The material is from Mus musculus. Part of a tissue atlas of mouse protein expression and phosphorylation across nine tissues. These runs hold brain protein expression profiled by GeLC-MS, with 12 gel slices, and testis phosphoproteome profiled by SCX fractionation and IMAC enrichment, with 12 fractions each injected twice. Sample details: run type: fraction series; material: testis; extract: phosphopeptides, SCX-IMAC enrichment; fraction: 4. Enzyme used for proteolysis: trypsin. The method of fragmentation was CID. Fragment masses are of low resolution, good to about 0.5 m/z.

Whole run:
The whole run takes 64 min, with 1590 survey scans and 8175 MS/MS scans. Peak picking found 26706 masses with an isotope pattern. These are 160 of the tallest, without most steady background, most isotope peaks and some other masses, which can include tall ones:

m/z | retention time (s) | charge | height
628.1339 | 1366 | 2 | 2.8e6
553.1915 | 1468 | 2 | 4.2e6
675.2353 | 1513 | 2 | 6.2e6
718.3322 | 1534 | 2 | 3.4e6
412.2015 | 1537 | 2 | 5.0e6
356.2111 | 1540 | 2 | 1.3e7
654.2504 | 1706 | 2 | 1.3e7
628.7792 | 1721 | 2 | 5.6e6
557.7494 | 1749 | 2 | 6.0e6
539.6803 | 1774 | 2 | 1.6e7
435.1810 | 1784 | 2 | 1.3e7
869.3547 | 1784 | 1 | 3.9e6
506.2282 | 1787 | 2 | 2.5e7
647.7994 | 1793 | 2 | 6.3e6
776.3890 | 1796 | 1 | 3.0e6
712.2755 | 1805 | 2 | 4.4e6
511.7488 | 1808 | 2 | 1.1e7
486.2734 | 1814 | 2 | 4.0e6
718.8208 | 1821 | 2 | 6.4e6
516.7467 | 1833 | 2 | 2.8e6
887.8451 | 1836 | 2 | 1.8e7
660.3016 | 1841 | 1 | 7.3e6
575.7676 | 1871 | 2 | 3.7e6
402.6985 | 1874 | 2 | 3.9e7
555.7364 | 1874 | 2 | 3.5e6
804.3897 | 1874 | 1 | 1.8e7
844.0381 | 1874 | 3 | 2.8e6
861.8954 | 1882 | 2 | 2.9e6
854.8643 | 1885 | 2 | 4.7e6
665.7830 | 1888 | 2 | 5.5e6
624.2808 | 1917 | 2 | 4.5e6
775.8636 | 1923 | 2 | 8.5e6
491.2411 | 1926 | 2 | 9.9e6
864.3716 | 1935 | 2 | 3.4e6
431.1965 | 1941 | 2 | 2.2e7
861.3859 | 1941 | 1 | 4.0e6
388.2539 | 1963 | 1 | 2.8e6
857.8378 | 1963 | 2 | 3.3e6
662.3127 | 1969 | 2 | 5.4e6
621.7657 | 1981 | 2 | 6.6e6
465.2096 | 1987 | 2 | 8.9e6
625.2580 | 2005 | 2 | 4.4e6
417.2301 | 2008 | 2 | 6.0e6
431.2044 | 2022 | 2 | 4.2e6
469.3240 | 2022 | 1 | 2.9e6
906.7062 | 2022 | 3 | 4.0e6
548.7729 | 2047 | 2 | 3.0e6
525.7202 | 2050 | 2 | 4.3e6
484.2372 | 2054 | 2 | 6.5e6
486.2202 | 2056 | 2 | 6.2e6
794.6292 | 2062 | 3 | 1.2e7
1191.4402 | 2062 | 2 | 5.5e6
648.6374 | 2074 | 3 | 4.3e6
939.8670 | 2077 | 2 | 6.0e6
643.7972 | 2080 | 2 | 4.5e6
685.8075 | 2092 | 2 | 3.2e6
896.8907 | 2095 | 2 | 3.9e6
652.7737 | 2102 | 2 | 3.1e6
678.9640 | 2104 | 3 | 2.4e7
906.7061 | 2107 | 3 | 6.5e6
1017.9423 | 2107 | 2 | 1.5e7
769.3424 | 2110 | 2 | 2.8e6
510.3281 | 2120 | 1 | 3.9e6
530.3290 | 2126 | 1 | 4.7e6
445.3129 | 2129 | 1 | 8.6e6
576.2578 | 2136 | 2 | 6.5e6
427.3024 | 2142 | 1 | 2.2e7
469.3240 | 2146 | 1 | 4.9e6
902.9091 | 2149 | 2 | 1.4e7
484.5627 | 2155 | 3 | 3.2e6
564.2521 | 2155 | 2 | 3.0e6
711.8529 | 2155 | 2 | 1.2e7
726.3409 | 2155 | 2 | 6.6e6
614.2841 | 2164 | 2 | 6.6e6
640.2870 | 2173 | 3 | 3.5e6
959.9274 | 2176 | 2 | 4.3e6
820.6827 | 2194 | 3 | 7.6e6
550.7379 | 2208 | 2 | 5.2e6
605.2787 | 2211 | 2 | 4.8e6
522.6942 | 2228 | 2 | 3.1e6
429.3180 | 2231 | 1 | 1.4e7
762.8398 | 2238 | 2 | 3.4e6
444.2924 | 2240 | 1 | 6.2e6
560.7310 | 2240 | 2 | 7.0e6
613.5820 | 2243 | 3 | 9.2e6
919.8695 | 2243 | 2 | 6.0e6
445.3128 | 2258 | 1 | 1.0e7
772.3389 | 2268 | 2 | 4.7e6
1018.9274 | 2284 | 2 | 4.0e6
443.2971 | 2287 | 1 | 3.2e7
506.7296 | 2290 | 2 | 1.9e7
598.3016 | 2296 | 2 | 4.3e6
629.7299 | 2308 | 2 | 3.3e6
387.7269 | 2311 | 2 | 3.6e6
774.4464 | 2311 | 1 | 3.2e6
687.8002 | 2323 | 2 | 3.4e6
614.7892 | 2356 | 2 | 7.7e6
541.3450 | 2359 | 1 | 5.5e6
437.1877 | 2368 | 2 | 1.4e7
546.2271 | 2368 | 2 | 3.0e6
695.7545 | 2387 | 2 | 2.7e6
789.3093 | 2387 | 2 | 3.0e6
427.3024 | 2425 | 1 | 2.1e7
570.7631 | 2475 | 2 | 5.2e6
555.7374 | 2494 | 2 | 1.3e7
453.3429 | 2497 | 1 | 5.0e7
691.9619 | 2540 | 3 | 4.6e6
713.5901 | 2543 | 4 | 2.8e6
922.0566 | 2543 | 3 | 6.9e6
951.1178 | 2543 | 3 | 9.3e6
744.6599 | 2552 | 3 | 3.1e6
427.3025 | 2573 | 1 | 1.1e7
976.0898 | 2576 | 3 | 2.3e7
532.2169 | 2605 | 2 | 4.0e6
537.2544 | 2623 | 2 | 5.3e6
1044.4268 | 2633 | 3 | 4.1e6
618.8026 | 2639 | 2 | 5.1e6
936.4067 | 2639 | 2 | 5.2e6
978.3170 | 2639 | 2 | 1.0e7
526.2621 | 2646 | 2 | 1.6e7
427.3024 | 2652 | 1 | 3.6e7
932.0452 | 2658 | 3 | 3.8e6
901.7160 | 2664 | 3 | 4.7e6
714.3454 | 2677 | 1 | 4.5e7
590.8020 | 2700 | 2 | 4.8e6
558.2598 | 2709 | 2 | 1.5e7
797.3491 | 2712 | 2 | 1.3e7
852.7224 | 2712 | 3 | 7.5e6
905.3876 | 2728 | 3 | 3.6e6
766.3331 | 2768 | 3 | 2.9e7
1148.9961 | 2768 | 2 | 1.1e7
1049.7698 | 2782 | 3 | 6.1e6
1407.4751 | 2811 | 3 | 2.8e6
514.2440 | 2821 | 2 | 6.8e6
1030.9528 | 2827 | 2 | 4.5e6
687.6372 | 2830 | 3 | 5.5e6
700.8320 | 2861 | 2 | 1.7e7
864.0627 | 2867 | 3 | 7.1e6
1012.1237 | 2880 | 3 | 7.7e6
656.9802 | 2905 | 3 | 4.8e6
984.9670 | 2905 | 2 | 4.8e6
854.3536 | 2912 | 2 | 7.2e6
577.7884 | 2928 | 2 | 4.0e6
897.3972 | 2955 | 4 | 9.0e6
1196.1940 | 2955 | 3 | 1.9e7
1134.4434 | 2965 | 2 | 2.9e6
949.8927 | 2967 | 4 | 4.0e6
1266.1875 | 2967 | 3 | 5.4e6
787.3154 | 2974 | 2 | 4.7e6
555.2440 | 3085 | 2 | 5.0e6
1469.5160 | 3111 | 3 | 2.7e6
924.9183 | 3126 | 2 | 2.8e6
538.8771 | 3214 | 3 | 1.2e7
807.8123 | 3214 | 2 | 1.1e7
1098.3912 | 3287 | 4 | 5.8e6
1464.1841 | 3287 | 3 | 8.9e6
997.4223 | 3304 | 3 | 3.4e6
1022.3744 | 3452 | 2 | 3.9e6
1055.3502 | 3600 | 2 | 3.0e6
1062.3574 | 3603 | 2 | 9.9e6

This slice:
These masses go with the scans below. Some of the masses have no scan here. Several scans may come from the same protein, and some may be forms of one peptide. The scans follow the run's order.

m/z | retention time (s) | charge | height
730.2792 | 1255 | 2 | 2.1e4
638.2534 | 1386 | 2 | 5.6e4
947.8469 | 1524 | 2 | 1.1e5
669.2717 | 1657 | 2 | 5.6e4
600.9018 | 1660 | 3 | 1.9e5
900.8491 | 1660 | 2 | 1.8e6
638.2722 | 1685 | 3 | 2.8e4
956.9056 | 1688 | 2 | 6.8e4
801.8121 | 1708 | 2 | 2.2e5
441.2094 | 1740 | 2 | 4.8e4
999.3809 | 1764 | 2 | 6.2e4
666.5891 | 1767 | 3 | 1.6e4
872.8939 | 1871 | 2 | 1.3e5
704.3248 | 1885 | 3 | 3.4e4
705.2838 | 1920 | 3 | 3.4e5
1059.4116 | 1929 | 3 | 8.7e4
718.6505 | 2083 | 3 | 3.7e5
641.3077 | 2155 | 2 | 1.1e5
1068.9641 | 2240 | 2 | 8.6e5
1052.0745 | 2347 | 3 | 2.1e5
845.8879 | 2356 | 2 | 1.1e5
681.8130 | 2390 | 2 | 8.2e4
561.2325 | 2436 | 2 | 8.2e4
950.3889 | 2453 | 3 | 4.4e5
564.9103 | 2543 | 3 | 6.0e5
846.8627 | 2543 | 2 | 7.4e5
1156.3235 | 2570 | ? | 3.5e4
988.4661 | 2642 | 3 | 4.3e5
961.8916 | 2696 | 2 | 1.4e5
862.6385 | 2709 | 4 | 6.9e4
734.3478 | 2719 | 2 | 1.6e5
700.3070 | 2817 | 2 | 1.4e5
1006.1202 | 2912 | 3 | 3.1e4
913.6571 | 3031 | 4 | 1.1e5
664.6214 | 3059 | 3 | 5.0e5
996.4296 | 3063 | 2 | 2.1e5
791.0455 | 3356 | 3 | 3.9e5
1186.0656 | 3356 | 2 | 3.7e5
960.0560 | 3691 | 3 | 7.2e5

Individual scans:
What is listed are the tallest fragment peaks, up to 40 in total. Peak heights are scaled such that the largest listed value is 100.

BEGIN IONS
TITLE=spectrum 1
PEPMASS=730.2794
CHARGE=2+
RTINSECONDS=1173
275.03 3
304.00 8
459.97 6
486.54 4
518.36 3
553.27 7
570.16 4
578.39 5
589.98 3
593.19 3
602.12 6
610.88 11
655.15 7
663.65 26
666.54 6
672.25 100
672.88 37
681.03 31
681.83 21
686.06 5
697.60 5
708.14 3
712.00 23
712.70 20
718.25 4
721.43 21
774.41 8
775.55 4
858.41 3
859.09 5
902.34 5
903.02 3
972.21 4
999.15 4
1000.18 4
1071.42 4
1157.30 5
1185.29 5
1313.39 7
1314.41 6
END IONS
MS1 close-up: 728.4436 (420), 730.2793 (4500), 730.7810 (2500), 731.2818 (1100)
Leading candidate: MGDSS(+79.97)QGDNNVQK
Confidence: 50%
Other contenders: MGDS(+79.97)SQGDNNVQK [50%]
The peaks do not settle the modification site.
Fragment assignments for the leading candidate: 275.03 y2; 304.00 b3; 459.97 b5-H3PO4; 602.12 y5; 681.03 parent-H3PO4 2+; 686.06 b6; 721.43 parent-H2O 2+; 774.41 y7; 775.55 y7 M+1; 902.34 y8; 972.21 b9; 1157.30 a11; 1185.29 b11; 1313.39 b12; 1314.41 b12 M+1

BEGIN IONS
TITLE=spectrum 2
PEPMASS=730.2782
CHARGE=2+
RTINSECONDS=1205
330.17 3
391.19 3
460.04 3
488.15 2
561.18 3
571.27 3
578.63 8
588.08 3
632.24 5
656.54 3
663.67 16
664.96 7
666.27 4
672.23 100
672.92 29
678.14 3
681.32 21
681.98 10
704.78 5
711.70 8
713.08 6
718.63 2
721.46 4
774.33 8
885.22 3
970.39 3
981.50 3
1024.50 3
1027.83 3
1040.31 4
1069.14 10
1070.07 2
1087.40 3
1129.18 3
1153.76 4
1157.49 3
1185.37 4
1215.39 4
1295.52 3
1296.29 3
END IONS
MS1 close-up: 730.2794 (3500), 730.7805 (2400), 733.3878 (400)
Leading candidate: MGDSS(+79.97)QGDNNVQK
Confidence: 90%
Other contenders: MGDS(+79.97)SQGDNNVQK [10%]
The peaks do not settle the modification site.
Fragment assignments for the leading candidate: 391.19 b4; 460.04 b5-H3PO4; 488.15 y4; 578.63 y10 2+; 588.08 b6-H3PO4; 664.96 y12 2+; 681.32 parent-H3PO4 2+; 721.46 parent-H2O 2+; 774.33 y7; 1069.14 b10-NH3 or y9; 1087.40 b11-H3PO4; 1185.37 b11; 1215.39 b12-H3PO4; 1295.52 b12-H2O; 1296.29 b12-NH3

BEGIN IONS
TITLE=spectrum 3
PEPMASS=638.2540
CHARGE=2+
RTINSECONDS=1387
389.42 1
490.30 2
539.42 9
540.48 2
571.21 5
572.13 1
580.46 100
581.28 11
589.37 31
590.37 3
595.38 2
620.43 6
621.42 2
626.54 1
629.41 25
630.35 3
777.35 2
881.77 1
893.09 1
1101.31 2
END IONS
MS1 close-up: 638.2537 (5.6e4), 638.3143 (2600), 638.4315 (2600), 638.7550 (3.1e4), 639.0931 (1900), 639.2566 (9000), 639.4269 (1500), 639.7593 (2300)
Leading candidate: (-17.03)-QSPSSS(+79.97)PTHER
Confidence: 55%
Other contenders: (-17.03)-QSPSSSPT(+79.97)HER [20%]; (-17.03)-QSPSS(+79.97)SPTHER [10%]
The peaks do not settle the modification site.
Fragment assignments for the leading candidate: 539.42 y9 2+; 589.37 parent-H3PO4 2+; 629.41 parent-H2O 2+; 1101.31 b10

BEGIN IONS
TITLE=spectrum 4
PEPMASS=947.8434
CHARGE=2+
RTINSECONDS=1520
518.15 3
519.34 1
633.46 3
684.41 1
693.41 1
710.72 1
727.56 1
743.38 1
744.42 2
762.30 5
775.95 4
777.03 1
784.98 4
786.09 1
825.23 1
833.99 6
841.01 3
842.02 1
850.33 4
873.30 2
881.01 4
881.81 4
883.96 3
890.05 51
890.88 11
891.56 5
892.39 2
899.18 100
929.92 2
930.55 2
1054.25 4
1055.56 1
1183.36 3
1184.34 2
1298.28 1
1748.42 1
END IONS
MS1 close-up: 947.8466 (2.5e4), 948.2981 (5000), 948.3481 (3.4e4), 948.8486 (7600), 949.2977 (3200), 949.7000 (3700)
Leading candidate: (+42.01)-ADNS(+79.97)SDEYEEDNKEK
Confidence: 50%
Other contenders: (+42.01)-ADNSS(+79.97)DEYEEDNKEK [45%]
The peaks do not settle the modification site.
Fragment assignments for the leading candidate: 518.15 y4; 519.34 y4 M+1; 762.30 y6; 784.98 y13-H3PO4 2+; 833.99 y13 2+; 841.01 b7; 842.02 b7 M+1; 873.30 y7-H2O; 899.18 parent-H3PO4 2+; 1054.25 y8; 1183.36 y9; 1184.34 y9 M+1; 1748.42 b14

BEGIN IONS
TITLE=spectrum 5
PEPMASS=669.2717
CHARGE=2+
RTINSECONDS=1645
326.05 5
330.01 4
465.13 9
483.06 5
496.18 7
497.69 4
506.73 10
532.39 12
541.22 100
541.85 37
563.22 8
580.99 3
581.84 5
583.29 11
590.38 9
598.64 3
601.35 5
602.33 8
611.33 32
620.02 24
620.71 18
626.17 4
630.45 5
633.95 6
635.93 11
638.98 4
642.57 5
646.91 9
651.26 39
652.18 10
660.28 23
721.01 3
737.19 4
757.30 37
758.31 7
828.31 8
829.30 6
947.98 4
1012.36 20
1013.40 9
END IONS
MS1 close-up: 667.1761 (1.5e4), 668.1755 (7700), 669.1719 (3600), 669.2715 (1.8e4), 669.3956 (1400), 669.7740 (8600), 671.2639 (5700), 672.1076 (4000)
Leading candidate: ASS(+79.97)PSASSSSSFR
Confidence: 95%
Other contenders: none close
Fragment assignments: 326.05 b3; 483.06 b6-H3PO4; 496.18 y4; 497.69 y10-H2O 2+; 506.73 y10 2+; 541.22 y11-H3PO4 2+; 563.22 b6-H2O; 583.29 y5; 590.38 y11 2+; 620.71 parent-H3PO4 2+; 660.28 parent-H2O 2+; 737.19 b8-H2O; 757.30 y7; 758.31 y7 M+1; 828.31 y8; 1012.36 y10; 1013.40 y10 M+1

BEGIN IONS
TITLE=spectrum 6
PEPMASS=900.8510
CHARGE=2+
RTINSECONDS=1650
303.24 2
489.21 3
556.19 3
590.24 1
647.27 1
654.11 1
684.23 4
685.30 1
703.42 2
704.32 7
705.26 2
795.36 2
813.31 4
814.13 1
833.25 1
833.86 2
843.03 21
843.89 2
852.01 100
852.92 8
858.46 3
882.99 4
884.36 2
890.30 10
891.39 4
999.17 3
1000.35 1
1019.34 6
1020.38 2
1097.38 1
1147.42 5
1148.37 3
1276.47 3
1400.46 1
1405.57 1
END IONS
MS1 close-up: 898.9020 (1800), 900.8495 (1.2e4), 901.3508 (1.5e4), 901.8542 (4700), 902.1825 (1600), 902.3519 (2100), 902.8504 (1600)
Leading candidate: LS(+79.97)DEEGAEGEGGTGEAGR
Confidence: 99%
Other contenders: none close
Fragment assignments: 489.21 y5; 556.19 b5-H3PO4; 590.24 y6; 647.27 y7; 654.11 b5; 684.23 b7-H3PO4; 685.30 b7-H3PO4 M+1; 704.32 y8; 705.26 y8 M+1; 813.31 b8-H3PO4; 814.13 b8-H3PO4 M+1; 852.01 parent-H3PO4 2+; 890.30 y10; 891.39 y10 M+1; 1019.34 y11; 1020.38 y11 M+1; 1097.38 b10; 1147.42 y13; 1148.37 y13 M+1; 1276.47 y14; 1400.46 b15-H3PO4

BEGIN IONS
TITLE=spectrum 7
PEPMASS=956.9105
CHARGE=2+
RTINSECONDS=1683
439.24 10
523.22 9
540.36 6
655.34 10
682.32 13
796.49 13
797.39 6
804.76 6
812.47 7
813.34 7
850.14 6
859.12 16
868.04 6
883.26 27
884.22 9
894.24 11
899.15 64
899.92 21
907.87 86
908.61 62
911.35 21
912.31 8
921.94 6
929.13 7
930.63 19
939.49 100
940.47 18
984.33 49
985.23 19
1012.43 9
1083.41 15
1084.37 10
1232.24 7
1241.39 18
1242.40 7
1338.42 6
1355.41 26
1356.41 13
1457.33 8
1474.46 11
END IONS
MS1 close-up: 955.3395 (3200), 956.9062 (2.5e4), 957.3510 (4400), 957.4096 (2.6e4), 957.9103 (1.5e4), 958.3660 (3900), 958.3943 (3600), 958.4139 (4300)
Leading candidate: GTENGVNGTVTSNGADS(+79.97)PR
Confidence: 90%
Other contenders: none close
Fragment assignments: 439.24 y3; 540.36 b6-H2O; 655.34 b7-NH3; 682.32 y6; 796.49 y7; 797.39 y7 M+1; 812.47 b9-H2O; 883.26 y8; 884.22 y8 M+1; 907.87 parent-H3PO4 2+; 911.35 b10-H2O; 984.33 y9; 985.23 y9 M+1; 1012.43 b11-H2O; 1083.41 y10; 1084.37 y10 M+1; 1241.39 y12; 1242.40 y12 M+1; 1338.42 y13-NH3; 1355.41 y13; 1356.41 y13 M+1; 1474.46 b16

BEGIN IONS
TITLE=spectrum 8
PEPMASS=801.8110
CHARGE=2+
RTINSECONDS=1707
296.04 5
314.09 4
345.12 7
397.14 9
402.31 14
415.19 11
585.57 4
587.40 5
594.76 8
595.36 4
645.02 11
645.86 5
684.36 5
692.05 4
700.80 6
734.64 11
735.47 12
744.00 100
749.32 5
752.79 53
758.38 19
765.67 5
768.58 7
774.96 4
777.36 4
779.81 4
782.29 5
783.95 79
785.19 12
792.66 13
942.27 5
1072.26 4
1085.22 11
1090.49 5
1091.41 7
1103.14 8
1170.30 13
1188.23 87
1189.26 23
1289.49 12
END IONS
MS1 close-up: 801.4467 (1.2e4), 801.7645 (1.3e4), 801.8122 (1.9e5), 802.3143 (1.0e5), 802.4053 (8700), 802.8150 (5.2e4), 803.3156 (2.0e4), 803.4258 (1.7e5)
Leading candidate: SPETPMC(+57.02)GSSS(+79.97)PSAK
Confidence: 50%
Other contenders: SPETPMC(+57.02)GS(+79.97)SSPSAK [20%]; SPETPMC(+57.02)GSS(+79.97)SPSAK [15%]
The peaks do not settle the modification site.
Fragment assignments for the leading candidate: 296.04 b3-H2O; 314.09 b3; 397.14 b4-H2O; 402.31 y4; 415.19 b4; 594.76 y11 2+; 700.80 y13-H2O 2+; 749.32 y14-H2O 2+; 752.79 parent-H3PO4 2+; 758.38 y14 2+; 782.29 y8-H2O; 792.66 parent-H2O 2+; 942.27 y9-H2O; 1090.49 y11-H3PO4; 1091.41 y10; 1188.23 y11; 1189.26 y11 M+1; 1289.49 y12

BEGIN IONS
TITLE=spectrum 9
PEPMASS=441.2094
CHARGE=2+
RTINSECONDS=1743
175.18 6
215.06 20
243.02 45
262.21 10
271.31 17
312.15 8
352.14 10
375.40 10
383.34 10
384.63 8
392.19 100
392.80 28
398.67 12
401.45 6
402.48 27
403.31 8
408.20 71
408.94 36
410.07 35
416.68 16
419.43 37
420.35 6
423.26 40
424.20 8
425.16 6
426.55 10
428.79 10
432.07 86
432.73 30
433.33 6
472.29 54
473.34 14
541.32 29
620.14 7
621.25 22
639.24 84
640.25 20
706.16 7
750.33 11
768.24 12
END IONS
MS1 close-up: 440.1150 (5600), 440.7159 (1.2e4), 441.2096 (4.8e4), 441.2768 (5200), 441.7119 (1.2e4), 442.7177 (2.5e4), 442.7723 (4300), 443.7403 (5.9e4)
Leading candidate: IES(+79.97)PLSR
Confidence: 95%
Other contenders: none close
Fragment assignments: 175.18 y1; 215.06 a2; 243.02 b2; 262.21 y2; 271.31 y5-H3PO4 2+; 312.15 b3-H3PO4; 384.63 y6 2+; 392.19 parent-H3PO4 2+; 432.07 parent-H2O 2+; 472.29 y4; 473.34 y4 M+1; 541.32 y5-H3PO4; 620.14 b5; 621.25 y5-H2O; 639.24 y5; 640.25 y5 M+1; 750.33 y6-H2O; 768.24 y6

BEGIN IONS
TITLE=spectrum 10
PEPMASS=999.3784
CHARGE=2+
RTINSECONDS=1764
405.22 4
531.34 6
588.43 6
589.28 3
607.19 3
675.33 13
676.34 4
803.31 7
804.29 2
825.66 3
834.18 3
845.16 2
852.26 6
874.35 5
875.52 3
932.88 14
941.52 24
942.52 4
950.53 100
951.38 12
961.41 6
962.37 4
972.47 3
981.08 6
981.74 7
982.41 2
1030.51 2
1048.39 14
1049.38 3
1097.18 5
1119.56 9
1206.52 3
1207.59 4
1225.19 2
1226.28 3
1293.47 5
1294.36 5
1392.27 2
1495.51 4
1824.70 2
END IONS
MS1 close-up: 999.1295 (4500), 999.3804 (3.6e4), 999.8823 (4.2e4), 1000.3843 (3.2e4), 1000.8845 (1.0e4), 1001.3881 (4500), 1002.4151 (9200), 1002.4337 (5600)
Leading candidate: YS(+79.97)GDSDSSASSAQSGPMGAR
Confidence: 90%
Other contenders: YSGDS(+79.97)DSSASSAQSGPMGAR [10%]
The peaks do not settle the modification site.
Fragment assignments for the leading candidate: 405.22 b4-H3PO4; 531.34 y5; 588.43 y6; 589.28 y6 M+1; 607.19 b6-H3PO4; 675.33 y7; 676.34 y7 M+1; 803.31 y8; 804.29 y8 M+1; 852.26 b9-H3PO4; 874.35 y9; 875.52 y9 M+1; 950.53 parent-H3PO4 2+; 961.41 y10; 962.37 y10 M+1; 1030.51 y11-H2O; 1048.39 y11; 1049.38 y11 M+1; 1097.18 b12-H3PO4; 1119.56 y12; 1206.52 y13; 1225.19 b13-H3PO4; 1293.47 y14; 1392.27 b14-H2O; 1495.51 y16

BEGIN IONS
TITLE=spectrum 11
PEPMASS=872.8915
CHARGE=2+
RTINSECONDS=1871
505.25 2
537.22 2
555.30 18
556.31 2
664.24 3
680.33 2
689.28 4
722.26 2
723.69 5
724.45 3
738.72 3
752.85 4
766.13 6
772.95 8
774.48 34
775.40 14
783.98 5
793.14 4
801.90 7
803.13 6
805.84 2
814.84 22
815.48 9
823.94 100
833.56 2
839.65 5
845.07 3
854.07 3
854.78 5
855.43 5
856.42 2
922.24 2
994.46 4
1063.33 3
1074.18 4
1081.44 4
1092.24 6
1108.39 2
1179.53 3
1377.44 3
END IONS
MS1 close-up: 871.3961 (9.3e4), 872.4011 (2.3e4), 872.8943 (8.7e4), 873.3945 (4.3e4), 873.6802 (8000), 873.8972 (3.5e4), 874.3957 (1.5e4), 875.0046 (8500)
Leading candidate: TVS(+79.97)PAKEETS(+79.97)PPLTK
Confidence: 95%
Other contenders: none close
Fragment assignments: 537.22 y5-H2O; 555.30 y5; 664.24 b6; 689.28 y12 2+; 722.26 y6; 772.95 y13 2+; 793.14 b7; 823.94 parent-H3PO4 2+; 922.24 b8; 1063.33 y9-H2O; 1081.44 y9; 1092.24 b10-H3PO4

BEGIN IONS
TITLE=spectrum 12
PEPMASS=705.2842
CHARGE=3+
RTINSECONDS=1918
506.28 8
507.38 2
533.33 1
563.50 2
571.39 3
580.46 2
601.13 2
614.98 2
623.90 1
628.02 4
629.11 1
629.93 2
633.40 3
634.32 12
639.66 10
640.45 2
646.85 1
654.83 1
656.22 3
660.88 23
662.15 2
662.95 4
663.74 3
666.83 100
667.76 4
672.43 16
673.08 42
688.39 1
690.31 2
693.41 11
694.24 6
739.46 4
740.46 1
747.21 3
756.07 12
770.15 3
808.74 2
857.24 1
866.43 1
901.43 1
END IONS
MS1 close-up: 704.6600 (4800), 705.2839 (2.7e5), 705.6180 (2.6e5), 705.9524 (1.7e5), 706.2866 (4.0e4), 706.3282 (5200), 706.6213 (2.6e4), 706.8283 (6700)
Leading candidate: (-17.03)-QS(+79.97)PSSSPTHERSPS(+79.97)PSFR
Confidence: 35%
Other contenders: (-17.03)-QS(+79.97)PSSSPTHERS(+79.97)PSPSFR [20%]; (-17.03)-QSPSSS(+79.97)PTHERSPS(+79.97)PSFR [15%]; (-17.03)-QSPSSS(+79.97)PTHERS(+79.97)PSPSFR [10%]
The peaks do not settle the modification site.
Fragment assignments for the leading candidate: 506.28 y4; 507.38 y4 M+1; 656.22 y5-NH3; 739.46 y12 2+; 756.07 b14-H3PO4 2+; 770.15 y6

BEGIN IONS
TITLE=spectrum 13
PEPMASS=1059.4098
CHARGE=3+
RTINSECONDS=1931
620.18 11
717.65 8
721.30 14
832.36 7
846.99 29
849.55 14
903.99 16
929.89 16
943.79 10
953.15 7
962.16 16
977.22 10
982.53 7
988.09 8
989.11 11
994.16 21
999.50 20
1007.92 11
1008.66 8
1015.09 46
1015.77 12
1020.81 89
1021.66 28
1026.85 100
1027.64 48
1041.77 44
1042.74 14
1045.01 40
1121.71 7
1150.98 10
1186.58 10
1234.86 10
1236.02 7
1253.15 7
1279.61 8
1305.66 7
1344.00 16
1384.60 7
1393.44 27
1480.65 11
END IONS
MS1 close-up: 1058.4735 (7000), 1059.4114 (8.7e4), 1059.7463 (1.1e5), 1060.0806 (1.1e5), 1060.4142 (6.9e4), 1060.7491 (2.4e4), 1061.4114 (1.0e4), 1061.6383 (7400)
Leading candidate: EYVS(+79.97)NDATQS(+79.97)DDEEKLQSQQTDTDGGR
Confidence: 40%
Other contenders: EYVS(+79.97)NDATQSDDEEKLQS(+79.97)QQTDTDGGR [15%]; EYVSNDAT(+79.97)QS(+79.97)DDEEKLQSQQTDTDGGR [15%]; EYVSNDAT(+79.97)QSDDEEKLQS(+79.97)QQTDTDGGR [5%]
The peaks do not settle the modification site.
Fragment assignments for the leading candidate: 620.18 y6; 717.65 y13 2+; 721.30 y7; 832.36 y8-NH3; 849.55 y8; 903.99 y16 2+; 943.79 b16-H3PO4 2+; 977.22 y9; 1007.92 b17-H3PO4 2+; 1026.85 parent-H3PO4 3+; 1045.01 y18 2+; 1305.66 y12; 1344.00 y24-H3PO4 2+; 1393.44 y24 2+ or y25-H3PO4 2+

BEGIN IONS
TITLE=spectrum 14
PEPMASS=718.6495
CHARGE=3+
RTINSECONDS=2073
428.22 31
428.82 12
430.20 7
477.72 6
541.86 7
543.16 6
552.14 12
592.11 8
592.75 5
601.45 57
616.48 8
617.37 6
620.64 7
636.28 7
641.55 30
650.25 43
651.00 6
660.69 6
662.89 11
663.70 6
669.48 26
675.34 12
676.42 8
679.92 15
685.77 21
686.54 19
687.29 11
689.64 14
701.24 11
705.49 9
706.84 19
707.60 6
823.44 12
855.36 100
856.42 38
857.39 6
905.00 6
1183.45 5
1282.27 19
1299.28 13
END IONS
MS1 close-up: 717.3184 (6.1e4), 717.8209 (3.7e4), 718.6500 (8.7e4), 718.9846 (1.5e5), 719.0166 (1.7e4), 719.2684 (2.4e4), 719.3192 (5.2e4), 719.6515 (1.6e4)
Leading candidate: QGS(+79.97)RPGS(+79.97)PGSEVPAASVTGPR
Confidence: 50%
Other contenders: QGSRPGS(+79.97)PGS(+79.97)EVPAASVTGPR [30%]; QGS(+79.97)RPGSPGS(+79.97)EVPAASVTGPR [10%]
The peaks do not settle the modification site.
Fragment assignments for the leading candidate: 428.22 y9 2+; 430.20 y4; 477.72 y10 2+; 552.14 b11-H3PO4 2+; 592.11 b11-NH3 2+ or b11-H2O 2+; 601.45 b12-H3PO4 2+ or y18 3+; 616.48 y6; 641.55 b12-H2O 2+ or b12-NH3 2+; 650.25 b12 2+; 662.89 y14 2+; 689.64 b13-H2O 2+; 823.44 y17 2+; 855.36 y9; 856.42 y9 M+1; 1299.28 b12

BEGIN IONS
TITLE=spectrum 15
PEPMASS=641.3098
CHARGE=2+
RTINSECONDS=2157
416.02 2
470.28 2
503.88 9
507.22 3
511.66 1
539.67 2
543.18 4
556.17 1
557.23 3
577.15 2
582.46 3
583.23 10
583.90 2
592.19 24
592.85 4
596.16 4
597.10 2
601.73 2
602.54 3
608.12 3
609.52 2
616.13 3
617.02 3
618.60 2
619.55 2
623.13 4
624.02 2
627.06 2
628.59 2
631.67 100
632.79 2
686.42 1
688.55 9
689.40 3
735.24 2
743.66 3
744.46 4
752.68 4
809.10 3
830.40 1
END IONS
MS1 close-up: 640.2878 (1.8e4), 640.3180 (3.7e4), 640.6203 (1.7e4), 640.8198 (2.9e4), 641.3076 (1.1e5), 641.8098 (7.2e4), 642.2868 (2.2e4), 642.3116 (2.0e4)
Leading candidate: VAGGS(+79.97)GSESPLLK
Confidence: 85%
Other contenders: VAGGSGS(+79.97)ESPLLK [10%]
The peaks do not settle the modification site.
Fragment assignments for the leading candidate: 557.23 y5; 583.23 y12-H2O 2+ or y12-NH3 2+; 596.16 b7; 597.10 b7 M+1

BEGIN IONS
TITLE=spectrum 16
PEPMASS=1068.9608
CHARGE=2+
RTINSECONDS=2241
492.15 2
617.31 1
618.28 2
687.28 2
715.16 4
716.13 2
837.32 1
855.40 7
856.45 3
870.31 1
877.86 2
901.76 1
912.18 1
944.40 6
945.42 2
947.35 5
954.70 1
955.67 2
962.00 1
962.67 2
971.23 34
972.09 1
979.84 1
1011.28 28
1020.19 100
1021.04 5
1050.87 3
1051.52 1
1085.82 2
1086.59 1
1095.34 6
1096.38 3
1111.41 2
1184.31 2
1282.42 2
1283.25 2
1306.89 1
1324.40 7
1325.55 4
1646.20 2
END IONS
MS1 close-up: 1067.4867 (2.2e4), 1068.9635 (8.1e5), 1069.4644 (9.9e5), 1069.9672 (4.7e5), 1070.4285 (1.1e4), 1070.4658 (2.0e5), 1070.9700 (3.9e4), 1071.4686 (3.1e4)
Leading candidate: (-17.03)-QGS(+79.97)RPGS(+79.97)PGSEVPAASVTGPR
Confidence: 80%
Other contenders: (-17.03)-QGS(+79.97)RPGSPGS(+79.97)EVPAASVTGPR [5%]
The peaks do not settle the modification site.
Fragment assignments for the leading candidate: 715.16 b7-H3PO4; 716.13 b7-H3PO4 M+1; 855.40 y9; 856.45 y9 M+1; 1020.19 parent-H3PO4 2+; 1184.31 b12-H3PO4; 1282.42 b12; 1283.25 b12 M+1

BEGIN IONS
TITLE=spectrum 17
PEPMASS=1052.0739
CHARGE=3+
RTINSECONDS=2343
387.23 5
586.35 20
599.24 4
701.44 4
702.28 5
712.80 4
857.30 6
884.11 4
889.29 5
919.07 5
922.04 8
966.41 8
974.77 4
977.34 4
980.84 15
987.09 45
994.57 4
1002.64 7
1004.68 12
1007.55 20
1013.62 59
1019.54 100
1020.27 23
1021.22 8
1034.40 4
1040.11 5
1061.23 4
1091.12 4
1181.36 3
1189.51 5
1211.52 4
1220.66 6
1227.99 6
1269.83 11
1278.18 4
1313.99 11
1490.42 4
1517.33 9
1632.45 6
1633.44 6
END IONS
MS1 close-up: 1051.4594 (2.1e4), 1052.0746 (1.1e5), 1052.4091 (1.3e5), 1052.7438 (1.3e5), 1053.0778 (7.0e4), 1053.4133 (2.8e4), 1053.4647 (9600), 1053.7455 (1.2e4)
Leading candidate: (+42.01)-TDDQDC(+57.02)AAELEKVDS(+79.97)S(+79.97)SEDGVDAKPDR
Confidence: 35%
Other contenders: (+42.01)-TDDQDC(+57.02)AAELEKVDS(+79.97)SS(+79.97)EDGVDAKPDR [30%]; (+42.01)-TDDQDC(+57.02)AAELEKVDSS(+79.97)S(+79.97)EDGVDAKPDR [30%]
The peaks do not settle the modification site.
Fragment assignments for the leading candidate: 387.23 y3; 586.35 y5; 712.80 y13-H3PO4 2+; 857.30 y8; 919.07 b8; 974.77 b16-H2O 2+; 1004.68 y18-H3PO4 2+ or y26 3+; 1019.54 parent-H3PO4 3+; 1020.27 a9; 1189.51 y21 2+; 1220.66 y22-H3PO4 2+; 1269.83 y22 2+; 1278.18 y23-H3PO4 2+; 1490.42 b26 2+; 1517.33 b13; 1632.45 b14; 1633.44 b14 M+1

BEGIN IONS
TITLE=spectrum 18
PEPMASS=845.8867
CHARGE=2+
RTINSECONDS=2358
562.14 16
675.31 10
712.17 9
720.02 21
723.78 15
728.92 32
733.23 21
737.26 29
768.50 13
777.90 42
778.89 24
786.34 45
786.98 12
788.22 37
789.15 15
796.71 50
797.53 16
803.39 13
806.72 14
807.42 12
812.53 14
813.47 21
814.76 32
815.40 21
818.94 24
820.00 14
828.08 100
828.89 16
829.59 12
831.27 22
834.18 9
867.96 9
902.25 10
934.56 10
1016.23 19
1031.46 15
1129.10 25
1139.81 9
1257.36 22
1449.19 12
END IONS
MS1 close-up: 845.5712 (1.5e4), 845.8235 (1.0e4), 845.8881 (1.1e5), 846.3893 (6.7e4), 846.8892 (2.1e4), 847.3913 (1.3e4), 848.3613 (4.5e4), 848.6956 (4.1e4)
Leading candidate: LKSS(+79.97)TSFANIQENAT
Confidence: 30%
Other contenders: LKS(+79.97)STSFANIQENAT [30%]; LKSSTS(+79.97)FANIQENAT [20%]; LKSST(+79.97)SFANIQENAT [20%]
The peaks do not settle the modification site.
Fragment assignments for the leading candidate: 562.14 y5; 675.31 y6; 733.23 b7-H3PO4; 737.26 b14-H3PO4 2+; 786.34 b14 2+; 796.71 parent-H3PO4 2+; 831.27 b7; 902.25 b8; 1016.23 b9; 1031.46 b10-H3PO4; 1257.36 b11; 1449.19 y13

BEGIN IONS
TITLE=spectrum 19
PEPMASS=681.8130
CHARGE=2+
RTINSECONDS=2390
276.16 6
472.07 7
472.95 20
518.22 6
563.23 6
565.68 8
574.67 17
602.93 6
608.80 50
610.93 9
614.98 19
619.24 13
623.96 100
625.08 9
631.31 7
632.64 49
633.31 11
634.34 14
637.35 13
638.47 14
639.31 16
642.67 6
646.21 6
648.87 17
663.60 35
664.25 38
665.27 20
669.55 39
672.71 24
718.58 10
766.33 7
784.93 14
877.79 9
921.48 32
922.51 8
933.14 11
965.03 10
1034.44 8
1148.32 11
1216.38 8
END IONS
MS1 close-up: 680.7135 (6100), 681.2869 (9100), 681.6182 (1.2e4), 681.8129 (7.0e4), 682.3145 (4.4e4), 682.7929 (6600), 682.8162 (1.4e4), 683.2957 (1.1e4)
Leading candidate: LTNTS(+79.97)FTEIEK
Confidence: 80%
Other contenders: LTNT(+79.97)SFTEIEK [15%]
The peaks do not settle the modification site.
Fragment assignments for the leading candidate: 276.16 y2; 518.22 y4; 565.68 y9-H2O 2+; 574.67 y9 2+; 619.24 y5; 632.64 parent-H3PO4 2+; 646.21 b6-H3PO4; 672.71 parent-H2O 2+; 766.33 y6; 933.14 y7; 1034.44 y8; 1148.32 y9; 1216.38 b10

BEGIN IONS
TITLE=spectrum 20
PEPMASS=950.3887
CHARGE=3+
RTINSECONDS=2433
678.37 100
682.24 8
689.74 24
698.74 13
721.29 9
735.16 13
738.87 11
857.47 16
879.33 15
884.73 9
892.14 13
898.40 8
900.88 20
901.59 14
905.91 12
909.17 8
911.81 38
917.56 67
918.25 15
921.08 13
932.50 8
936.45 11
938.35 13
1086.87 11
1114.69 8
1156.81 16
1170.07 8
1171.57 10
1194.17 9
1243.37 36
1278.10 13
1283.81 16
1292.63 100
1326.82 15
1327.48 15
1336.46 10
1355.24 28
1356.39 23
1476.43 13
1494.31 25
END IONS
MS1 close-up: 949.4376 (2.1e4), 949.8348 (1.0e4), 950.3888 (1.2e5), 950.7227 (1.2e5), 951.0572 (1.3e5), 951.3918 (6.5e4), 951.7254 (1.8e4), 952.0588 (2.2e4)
Leading candidate: SRTLS(+79.97)QS(+79.97)SESGTLPSGPPGHTMEVSC(+57.02)
Confidence: 10%
Other contenders: SRTLS(+79.97)QSS(+79.97)ESGTLPSGPPGHTMEVSC(+57.02) [10%]; SRTLSQS(+79.97)S(+79.97)ESGTLPSGPPGHTMEVSC(+57.02) [10%]; S(+79.97)RTLS(+79.97)QSSESGTLPSGPPGHTMEVSC(+57.02) [10%]
The peaks do not settle the modification site.
Fragment assignments for the leading candidate: 678.37 y13 2+; 698.74 b13-H3PO4 2+; 738.87 b13-H2O 2+; 857.47 y17 2+; 909.17 b8-H3PO4; 1114.69 y10; 1171.57 y11; 1194.17 b23-H3PO4 2+; 1243.37 b23 2+ or b24-H3PO4 2+; 1292.63 b24 2+; 1336.46 b25 2+

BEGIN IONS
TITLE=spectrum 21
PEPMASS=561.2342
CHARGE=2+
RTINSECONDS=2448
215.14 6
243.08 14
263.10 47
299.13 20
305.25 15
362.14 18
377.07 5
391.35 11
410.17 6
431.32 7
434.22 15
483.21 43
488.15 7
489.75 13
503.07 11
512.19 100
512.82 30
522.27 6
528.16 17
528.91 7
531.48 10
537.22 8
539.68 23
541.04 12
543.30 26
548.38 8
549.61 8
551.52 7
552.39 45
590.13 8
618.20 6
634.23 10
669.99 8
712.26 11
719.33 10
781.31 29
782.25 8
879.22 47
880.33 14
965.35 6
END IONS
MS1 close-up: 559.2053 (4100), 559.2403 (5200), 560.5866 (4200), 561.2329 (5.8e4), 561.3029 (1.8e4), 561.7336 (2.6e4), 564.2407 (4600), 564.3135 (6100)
Leading candidate: LES(+79.97)FMETGK
Confidence: 65%
Other contenders: none close
Fragment assignments: 215.14 a2; 243.08 b2; 305.25 y3; 391.35 y7-H3PO4 2+; 410.17 b3; 431.32 y7-H2O 2+; 434.22 y4; 512.19 parent-H3PO4 2+; 552.39 parent-H2O 2+; 590.13 b5-H3PO4; 712.26 y6; 719.33 b6-H3PO4; 781.31 y7-H3PO4; 782.25 y7-H3PO4 M+1; 879.22 y7; 880.33 y7 M+1

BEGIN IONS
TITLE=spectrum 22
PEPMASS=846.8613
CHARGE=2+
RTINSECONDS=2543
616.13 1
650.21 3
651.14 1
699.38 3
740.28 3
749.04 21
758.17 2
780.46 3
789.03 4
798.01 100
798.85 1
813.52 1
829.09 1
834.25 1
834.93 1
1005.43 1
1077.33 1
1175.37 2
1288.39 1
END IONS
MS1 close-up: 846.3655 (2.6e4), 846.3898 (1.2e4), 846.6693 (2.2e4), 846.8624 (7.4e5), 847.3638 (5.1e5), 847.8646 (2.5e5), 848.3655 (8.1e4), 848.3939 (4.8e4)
Leading candidate: S(+79.97)QS(+79.97)REEQAVLMVR
Confidence: 99%
Other contenders: none close
Fragment assignments: 650.21 b5-H3PO4; 651.14 b5-H3PO4 M+1; 699.38 y11 2+; 798.01 parent-H3PO4 2+; 1077.33 b9-H3PO4; 1175.37 b9

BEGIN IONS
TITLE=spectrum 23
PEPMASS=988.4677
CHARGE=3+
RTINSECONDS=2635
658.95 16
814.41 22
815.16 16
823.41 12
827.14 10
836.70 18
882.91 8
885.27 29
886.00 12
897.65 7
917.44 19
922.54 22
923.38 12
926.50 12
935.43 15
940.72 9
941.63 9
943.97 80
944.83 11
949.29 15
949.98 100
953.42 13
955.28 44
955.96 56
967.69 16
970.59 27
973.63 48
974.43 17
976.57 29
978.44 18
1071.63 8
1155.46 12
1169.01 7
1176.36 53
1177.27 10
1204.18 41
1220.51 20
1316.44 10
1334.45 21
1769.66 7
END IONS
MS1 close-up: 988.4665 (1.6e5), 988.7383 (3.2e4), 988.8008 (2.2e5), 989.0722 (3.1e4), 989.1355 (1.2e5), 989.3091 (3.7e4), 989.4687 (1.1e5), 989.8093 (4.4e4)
Leading candidate: LS(+79.97)VGS(+79.97)VSSRPSTPTLGTPTPQTMSVSTK
Confidence: 10%
Other contenders: LS(+79.97)VGSVSSRPST(+79.97)PTLGTPTPQTMSVSTK [10%]; LSVGS(+79.97)VSSRPST(+79.97)PTLGTPTPQTMSVSTK [5%]; LSVGSVS(+79.97)S(+79.97)RPSTPTLGTPTPQTMSVSTK [5%]
The peaks do not settle the modification site.
Fragment assignments for the leading candidate: 814.41 y16-H2O 2+; 823.41 y16 2+; 885.27 b17-H2O 2+; 917.44 y18 2+; 935.43 b9-H3PO4; 955.96 parent-H3PO4 3+; 978.44 y9; 1176.36 y11; 1177.27 y11 M+1; 1220.51 b12-H3PO4; 1316.44 y13-H2O; 1334.45 y13; 1769.66 b17-H2O

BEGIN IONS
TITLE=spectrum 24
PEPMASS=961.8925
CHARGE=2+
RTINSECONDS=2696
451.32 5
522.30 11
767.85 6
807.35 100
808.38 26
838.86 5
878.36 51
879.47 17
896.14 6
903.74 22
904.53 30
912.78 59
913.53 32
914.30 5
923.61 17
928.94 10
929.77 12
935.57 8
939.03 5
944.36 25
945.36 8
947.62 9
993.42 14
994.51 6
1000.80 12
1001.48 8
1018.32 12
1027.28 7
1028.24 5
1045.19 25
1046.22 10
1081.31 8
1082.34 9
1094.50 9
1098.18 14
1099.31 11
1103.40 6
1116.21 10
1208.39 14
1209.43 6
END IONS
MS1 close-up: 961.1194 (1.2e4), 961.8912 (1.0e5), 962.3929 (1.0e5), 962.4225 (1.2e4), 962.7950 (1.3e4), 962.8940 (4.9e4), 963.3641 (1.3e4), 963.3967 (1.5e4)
Leading candidate: TQS(+79.97)GNFNTDAPGMAEFR
Confidence: 50%
Other contenders: T(+79.97)QSGNFNTDAPGMAEFR [40%]
The peaks do not settle the modification site.
Fragment assignments for the leading candidate: 451.32 y3; 522.30 y4; 807.35 y7; 808.38 y7 M+1; 878.36 y8; 879.47 y8 M+1; 912.78 parent-H3PO4 2+; 993.42 y9; 994.51 y9 M+1; 1018.32 b10-H3PO4; 1027.28 b9-H2O; 1045.19 b9; 1046.22 b9 M+1; 1094.50 y10; 1116.21 b10; 1208.39 y11; 1209.43 y11 M+1

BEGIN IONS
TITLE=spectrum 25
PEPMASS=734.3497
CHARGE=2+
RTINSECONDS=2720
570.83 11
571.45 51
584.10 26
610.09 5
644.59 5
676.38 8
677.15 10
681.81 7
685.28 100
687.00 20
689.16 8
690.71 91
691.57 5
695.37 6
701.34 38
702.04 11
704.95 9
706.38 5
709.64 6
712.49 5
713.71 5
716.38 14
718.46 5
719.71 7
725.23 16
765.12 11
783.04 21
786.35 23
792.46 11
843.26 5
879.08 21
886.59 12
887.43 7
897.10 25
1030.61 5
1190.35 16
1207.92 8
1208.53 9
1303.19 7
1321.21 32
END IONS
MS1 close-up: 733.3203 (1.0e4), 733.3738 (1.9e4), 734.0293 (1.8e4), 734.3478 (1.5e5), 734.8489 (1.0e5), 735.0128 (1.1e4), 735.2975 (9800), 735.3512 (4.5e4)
Leading candidate: (-17.03)-QQQS(+79.97)FTNPTLIK
Confidence: 90%
Other contenders: none close
Fragment assignments: 571.45 y5; 584.10 b5-H3PO4; 725.23 parent-H2O 2+; 765.12 b6-H2O; 783.04 b6; 786.35 y7; 879.08 b7-H2O; 897.10 b7; 1190.35 b10-H2O; 1208.53 b10; 1321.21 b11

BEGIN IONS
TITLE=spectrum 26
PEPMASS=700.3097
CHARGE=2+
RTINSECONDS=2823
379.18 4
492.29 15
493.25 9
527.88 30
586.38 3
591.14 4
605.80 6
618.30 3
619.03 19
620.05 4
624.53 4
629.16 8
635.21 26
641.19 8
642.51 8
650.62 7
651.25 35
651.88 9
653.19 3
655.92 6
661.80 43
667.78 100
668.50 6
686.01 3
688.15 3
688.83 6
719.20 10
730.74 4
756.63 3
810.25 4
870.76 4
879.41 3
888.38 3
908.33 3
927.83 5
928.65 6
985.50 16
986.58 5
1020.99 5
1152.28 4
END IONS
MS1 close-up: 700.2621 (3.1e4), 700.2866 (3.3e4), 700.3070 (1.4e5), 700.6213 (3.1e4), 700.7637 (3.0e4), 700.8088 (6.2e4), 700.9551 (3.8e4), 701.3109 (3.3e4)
Leading candidate: S(+79.97)C(+57.02)SPPEAVFLGR
Confidence: 35%
Other contenders: SC(+57.02)S(+79.97)PPEAVFLGR [30%]
The peaks do not settle the modification site.
Fragment assignments for the leading candidate: 492.29 y4; 527.88 y10-H2O 2+; 591.14 b5-H2O; 651.25 parent-H3PO4 2+; 810.25 b8-H3PO4; 888.38 y8; 908.33 b8; 985.50 y9; 986.58 y9 M+1

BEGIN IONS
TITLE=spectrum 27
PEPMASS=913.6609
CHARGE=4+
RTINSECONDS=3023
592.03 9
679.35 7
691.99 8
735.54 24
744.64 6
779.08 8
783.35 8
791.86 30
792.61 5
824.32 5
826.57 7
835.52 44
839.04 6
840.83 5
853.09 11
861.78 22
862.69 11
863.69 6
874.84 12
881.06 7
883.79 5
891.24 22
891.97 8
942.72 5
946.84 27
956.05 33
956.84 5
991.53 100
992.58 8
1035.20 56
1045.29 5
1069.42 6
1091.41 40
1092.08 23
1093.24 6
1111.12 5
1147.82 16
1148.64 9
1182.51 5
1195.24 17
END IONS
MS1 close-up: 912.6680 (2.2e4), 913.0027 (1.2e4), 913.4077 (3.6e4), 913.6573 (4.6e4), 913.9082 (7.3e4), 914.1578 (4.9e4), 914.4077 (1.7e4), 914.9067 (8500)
Leading candidate: EASPPGGSSEESQLLISAEPIVVS(+79.97)S(+79.97)DEEGPVEHK at M+1
Confidence: 55%
Other contenders: none close
Fragment assignments: 735.54 b15 2+; 791.86 b16 2+; 826.57 b17-H2O 2+; 835.52 b17 2+; 942.72 y17-H3PO4 2+; 956.05 y16 2+; 991.53 y17 2+; 1035.20 y18 2+; 1091.41 y19 2+; 1147.82 y20 2+

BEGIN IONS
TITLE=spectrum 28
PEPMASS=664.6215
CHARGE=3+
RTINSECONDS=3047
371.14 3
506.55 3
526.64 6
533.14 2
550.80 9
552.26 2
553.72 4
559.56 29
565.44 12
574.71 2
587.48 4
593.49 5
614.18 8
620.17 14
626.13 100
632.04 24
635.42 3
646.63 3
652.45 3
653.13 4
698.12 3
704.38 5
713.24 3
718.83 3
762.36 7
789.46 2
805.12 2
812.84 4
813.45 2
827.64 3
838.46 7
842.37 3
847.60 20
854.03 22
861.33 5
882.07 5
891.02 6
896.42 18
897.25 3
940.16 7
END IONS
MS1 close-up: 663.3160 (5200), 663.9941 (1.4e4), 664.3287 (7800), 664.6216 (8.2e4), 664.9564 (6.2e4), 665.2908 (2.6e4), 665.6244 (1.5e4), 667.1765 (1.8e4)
Leading candidate: LSS(+79.97)TSS(+79.97)EETQLFHIPR
Confidence: 55%
Other contenders: LSS(+79.97)TS(+79.97)SEETQLFHIPR [15%]; LSST(+79.97)SS(+79.97)EETQLFHIPR [10%]; LS(+79.97)STSS(+79.97)EETQLFHIPR [5%]
The peaks do not settle the modification site.
Fragment assignments for the leading candidate: 371.14 b4-H3PO4; 565.44 y14-H3PO4 3+; 632.04 parent-H3PO4 3+; 635.42 y10 2+; 718.83 y11 2+; 762.36 y12 2+; 812.84 y13 2+; 847.60 y14-H3PO4 2+; 891.02 y15-H3PO4 2+; 896.42 y14 2+

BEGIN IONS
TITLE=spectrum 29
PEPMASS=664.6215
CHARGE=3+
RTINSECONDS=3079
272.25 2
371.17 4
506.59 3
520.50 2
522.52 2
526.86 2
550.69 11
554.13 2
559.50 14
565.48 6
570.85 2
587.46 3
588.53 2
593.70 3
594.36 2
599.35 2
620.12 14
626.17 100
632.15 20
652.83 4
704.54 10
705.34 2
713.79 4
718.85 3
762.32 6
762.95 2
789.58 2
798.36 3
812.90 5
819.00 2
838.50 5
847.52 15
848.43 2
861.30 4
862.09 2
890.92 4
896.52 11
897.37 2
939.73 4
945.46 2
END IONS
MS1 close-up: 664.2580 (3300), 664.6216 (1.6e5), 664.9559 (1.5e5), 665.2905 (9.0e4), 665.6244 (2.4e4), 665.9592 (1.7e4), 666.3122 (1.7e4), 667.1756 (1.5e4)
Leading candidate: LSS(+79.97)TSS(+79.97)EETQLFHIPR
Confidence: 60%
Other contenders: LSS(+79.97)TS(+79.97)SEETQLFHIPR [15%]; LSST(+79.97)SS(+79.97)EETQLFHIPR [5%]; LS(+79.97)STSS(+79.97)EETQLFHIPR [5%]
The peaks do not settle the modification site.
Fragment assignments for the leading candidate: 371.17 b4-H3PO4; 506.59 y8 2+; 570.85 y9 2+; 626.17 y10-H2O 2+; 632.15 parent-H3PO4 3+; 718.85 y11 2+; 762.32 y12 2+; 812.90 y13 2+; 847.52 y14-H3PO4 2+; 890.92 y15-H3PO4 2+; 896.52 y14 2+

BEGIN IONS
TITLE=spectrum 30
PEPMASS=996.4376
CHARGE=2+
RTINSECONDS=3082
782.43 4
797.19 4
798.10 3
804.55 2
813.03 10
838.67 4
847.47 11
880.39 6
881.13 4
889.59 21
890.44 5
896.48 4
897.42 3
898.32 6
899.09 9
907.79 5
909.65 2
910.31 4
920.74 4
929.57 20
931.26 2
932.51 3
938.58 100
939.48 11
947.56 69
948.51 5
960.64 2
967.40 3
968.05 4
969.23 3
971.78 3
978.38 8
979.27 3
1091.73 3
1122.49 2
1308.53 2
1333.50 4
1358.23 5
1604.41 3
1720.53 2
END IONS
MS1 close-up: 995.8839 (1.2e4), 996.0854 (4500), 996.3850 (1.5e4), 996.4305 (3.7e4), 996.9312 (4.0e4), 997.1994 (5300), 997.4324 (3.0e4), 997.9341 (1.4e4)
Leading candidate: LSS(+79.97)TSSEET(+79.97)QLFHIPR
Confidence: 45%
Other contenders: LSSTS(+79.97)SEET(+79.97)QLFHIPR [10%]; LSS(+79.97)TSS(+79.97)EETQLFHIPR [5%]; LSSTSS(+79.97)EET(+79.97)QLFHIPR [5%]
The peaks do not settle the modification site.
Fragment assignments for the leading candidate: 782.43 y6; 813.03 y13 2+; 847.47 y14-H3PO4 2+; 896.48 y14 2+; 947.56 parent-H3PO4 2+; 1091.73 y8; 1122.49 y9-H3PO4; 1720.53 b14

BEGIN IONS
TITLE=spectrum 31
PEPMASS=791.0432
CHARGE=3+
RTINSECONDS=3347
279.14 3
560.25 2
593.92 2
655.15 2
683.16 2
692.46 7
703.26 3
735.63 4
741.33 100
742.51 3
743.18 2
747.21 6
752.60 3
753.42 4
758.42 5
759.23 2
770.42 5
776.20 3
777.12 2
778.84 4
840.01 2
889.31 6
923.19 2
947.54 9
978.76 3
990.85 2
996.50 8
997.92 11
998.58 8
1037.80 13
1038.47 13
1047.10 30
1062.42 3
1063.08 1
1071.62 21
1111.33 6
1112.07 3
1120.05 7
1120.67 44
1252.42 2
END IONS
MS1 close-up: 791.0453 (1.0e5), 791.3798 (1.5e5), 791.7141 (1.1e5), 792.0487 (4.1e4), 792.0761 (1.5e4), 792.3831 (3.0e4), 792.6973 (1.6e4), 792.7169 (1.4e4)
Leading candidate: KVFT(+79.97)PPPNSASQAGDAETLTFI
Confidence: 55%
Other contenders: KVFTPPPNS(+79.97)ASQAGDAETLTFI [30%]; KVFTPPPNSAS(+79.97)QAGDAETLTFI [5%]
The peaks do not settle the modification site.
Fragment assignments for the leading candidate: 279.14 y2; 683.16 b14-H3PO4 2+; 703.26 b13 2+; 776.20 b16-H3PO4 2+; 889.31 b17 2+; 947.54 b19-H3PO4 2+; 996.50 b19 2+; 997.92 b20-H3PO4 2+; 1037.80 y10 or b20-H2O 2+; 1047.10 b20 2+; 1071.62 b21-H3PO4 2+; 1120.67 b21 2+

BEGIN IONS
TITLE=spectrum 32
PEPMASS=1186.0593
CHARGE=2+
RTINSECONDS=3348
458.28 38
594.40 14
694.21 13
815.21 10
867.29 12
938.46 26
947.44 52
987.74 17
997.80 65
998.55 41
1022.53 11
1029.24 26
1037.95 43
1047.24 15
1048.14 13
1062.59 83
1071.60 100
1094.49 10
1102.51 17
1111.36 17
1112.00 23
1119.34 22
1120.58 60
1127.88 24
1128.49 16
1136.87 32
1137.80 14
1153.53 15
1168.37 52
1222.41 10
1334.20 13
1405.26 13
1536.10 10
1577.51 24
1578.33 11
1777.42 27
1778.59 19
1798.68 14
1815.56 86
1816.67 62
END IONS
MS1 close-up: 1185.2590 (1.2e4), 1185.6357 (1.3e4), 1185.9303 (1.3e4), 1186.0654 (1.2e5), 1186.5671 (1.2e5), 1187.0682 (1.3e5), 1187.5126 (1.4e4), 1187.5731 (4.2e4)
Leading candidate: KVFT(+79.97)PPPNSASQAGDAETLTFI
Confidence: 60%
Other contenders: KVFTPPPNS(+79.97)ASQAGDAETLTFI [25%]; KVFTPPPNSAS(+79.97)QAGDAETLTFI [5%]
The peaks do not settle the modification site.
Fragment assignments for the leading candidate: 458.28 b4-H3PO4; 594.40 y5; 947.44 b19-H3PO4 2+; 997.80 b20-H3PO4 2+; 1071.60 b21-H3PO4 2+; 1102.51 b10-NH3; 1119.34 b10; 1120.58 b21 2+; 1136.87 parent-H3PO4 2+; 1405.26 b13; 1577.51 b15; 1578.33 b15 M+1; 1777.42 b17; 1778.59 b17 M+1; 1798.68 y18-NH3; 1815.56 y18; 1816.67 y18 M+1

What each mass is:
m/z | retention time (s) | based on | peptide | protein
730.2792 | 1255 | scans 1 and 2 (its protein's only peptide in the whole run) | MGDSS(+79.97)QGDNNVQK (site uncertain) | Ube3a (rests on one peptide)
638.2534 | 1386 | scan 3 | (-17.03)-QSPSSS(+79.97)PTHER (site uncertain) | Pcyt1a
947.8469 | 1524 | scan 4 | (+42.01)-ADNS(+79.97)SDEYEEDNKEK (site uncertain) | Ift46
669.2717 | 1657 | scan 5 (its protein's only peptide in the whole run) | ASS(+79.97)PSASSSSSFR | Zc3h3 (rests on one peptide)
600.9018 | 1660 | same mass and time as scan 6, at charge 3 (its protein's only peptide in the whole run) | LS(+79.97)DEEGAEGEGGTGEAGR | Pnma6e (rests on one peptide)
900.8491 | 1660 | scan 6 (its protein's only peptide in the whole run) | LS(+79.97)DEEGAEGEGGTGEAGR | Pnma6e (rests on one peptide)
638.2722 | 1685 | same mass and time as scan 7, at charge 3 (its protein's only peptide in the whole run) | GTENGVNGTVTSNGADS(+79.97)PR | Tram1 (rests on one peptide)
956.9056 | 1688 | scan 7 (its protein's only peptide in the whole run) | GTENGVNGTVTSNGADS(+79.97)PR | Tram1 (rests on one peptide)
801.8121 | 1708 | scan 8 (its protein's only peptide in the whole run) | SPETPMC(+57.02)GSSS(+79.97)PSAK (site uncertain) | Cdca2 (rests on one peptide)
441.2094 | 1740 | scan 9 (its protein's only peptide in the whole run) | IES(+79.97)PLSR | Kif18a (rests on one peptide)
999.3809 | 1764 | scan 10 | YS(+79.97)GDSDSSASSAQSGPMGAR (site uncertain) | Gas2l1
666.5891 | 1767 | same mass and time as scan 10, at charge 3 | YS(+79.97)GDSDSSASSAQSGPMGAR (site uncertain) | Gas2l1
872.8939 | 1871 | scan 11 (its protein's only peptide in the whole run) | TVS(+79.97)PAKEETS(+79.97)PPLTK | Ticrr (rests on one peptide)
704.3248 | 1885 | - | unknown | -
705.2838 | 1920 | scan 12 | (-17.03)-QS(+79.97)PSSSPTHERSPS(+79.97)PSFR (only a guess) | Pcyt1a, if the peptide is right
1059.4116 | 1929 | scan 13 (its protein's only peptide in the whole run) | EYVS(+79.97)NDATQS(+79.97)DDEEKLQSQQTDTDGGR (only a guess) | Wdr44, if the peptide is right (rests on one peptide)
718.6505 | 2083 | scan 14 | QGS(+79.97)RPGS(+79.97)PGSEVPAASVTGPR (site uncertain) | Wdr90
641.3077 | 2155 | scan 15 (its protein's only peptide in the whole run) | VAGGS(+79.97)GSESPLLK (site uncertain) | Ptdss2 (rests on one peptide)
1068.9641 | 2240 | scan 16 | (-17.03)-QGS(+79.97)RPGS(+79.97)PGSEVPAASVTGPR (site uncertain) | Wdr90
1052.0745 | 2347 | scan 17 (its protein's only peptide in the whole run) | (+42.01)-TDDQDC(+57.02)AAELEKVDS(+79.97)S(+79.97)SEDGVDAKPDR (site uncertain) | Casp7 (rests on one peptide)
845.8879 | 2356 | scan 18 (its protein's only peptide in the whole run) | LKSS(+79.97)TSFANIQENAT (site uncertain) | Ostm1 (rests on one peptide)
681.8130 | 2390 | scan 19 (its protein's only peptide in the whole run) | LTNTS(+79.97)FTEIEK (site uncertain) | Arfgap3 (rests on one peptide)
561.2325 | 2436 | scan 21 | LES(+79.97)FMETGK (uncertain) | Prkra, if the peptide is right
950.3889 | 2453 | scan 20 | SRTLS(+79.97)QS(+79.97)SESGTLPSGPPGHTMEVSC(+57.02) (only a guess) | Ndrg2, if the peptide is right
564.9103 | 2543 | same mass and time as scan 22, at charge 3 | S(+79.97)QS(+79.97)REEQAVLMVR | Gas2l1
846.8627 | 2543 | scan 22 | S(+79.97)QS(+79.97)REEQAVLMVR | Gas2l1
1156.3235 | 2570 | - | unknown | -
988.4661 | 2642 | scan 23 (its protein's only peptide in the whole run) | LS(+79.97)VGS(+79.97)VSSRPSTPTLGTPTPQTMSVSTK (only a guess) | Taf9, if the peptide is right (rests on one peptide)
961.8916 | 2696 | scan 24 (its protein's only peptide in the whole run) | TQS(+79.97)GNFNTDAPGMAEFR (site uncertain) | Ppfibp2 (rests on one peptide)
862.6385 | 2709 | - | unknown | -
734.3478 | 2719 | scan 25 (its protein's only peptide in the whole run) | (-17.03)-QQQS(+79.97)FTNPTLIK | Pex13 (rests on one peptide)
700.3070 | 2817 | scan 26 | S(+79.97)C(+57.02)SPPEAVFLGR (only a guess) | Wdr90, if the peptide is right
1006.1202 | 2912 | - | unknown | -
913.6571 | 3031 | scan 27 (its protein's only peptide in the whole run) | EASPPGGSSEESQLLISAEPIVVS(+79.97)S(+79.97)DEEGPVEHK at M+1 (uncertain) | Senp7, if the peptide is right (rests on one peptide)
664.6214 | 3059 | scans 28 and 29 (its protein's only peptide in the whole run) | LSS(+79.97)TSS(+79.97)EETQLFHIPR (site uncertain) | Prom2 (rests on one peptide)
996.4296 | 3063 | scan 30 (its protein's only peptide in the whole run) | LSS(+79.97)TSSEET(+79.97)QLFHIPR (only a guess) | Prom2, if the peptide is right (rests on one peptide)
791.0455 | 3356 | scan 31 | KVFT(+79.97)PPPNSASQAGDAETLTFI (site uncertain) | Ift46
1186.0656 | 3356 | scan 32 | KVFT(+79.97)PPPNSASQAGDAETLTFI (site uncertain) | Ift46
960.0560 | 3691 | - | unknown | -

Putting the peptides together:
- Scans 4, 31 and 32: 2 peptides of Intraflagellar transport protein 46 homolog (Ift46, Q9DB07). These scans cover residues 2-16 and 280-301 of its 301 residues.
- Scans 10 and 22: 2 peptides of GAS2-like protein 1 (Gas2l1, Q8JZP9). These scans cover residues 351-370 and 436-448 of its 678 residues.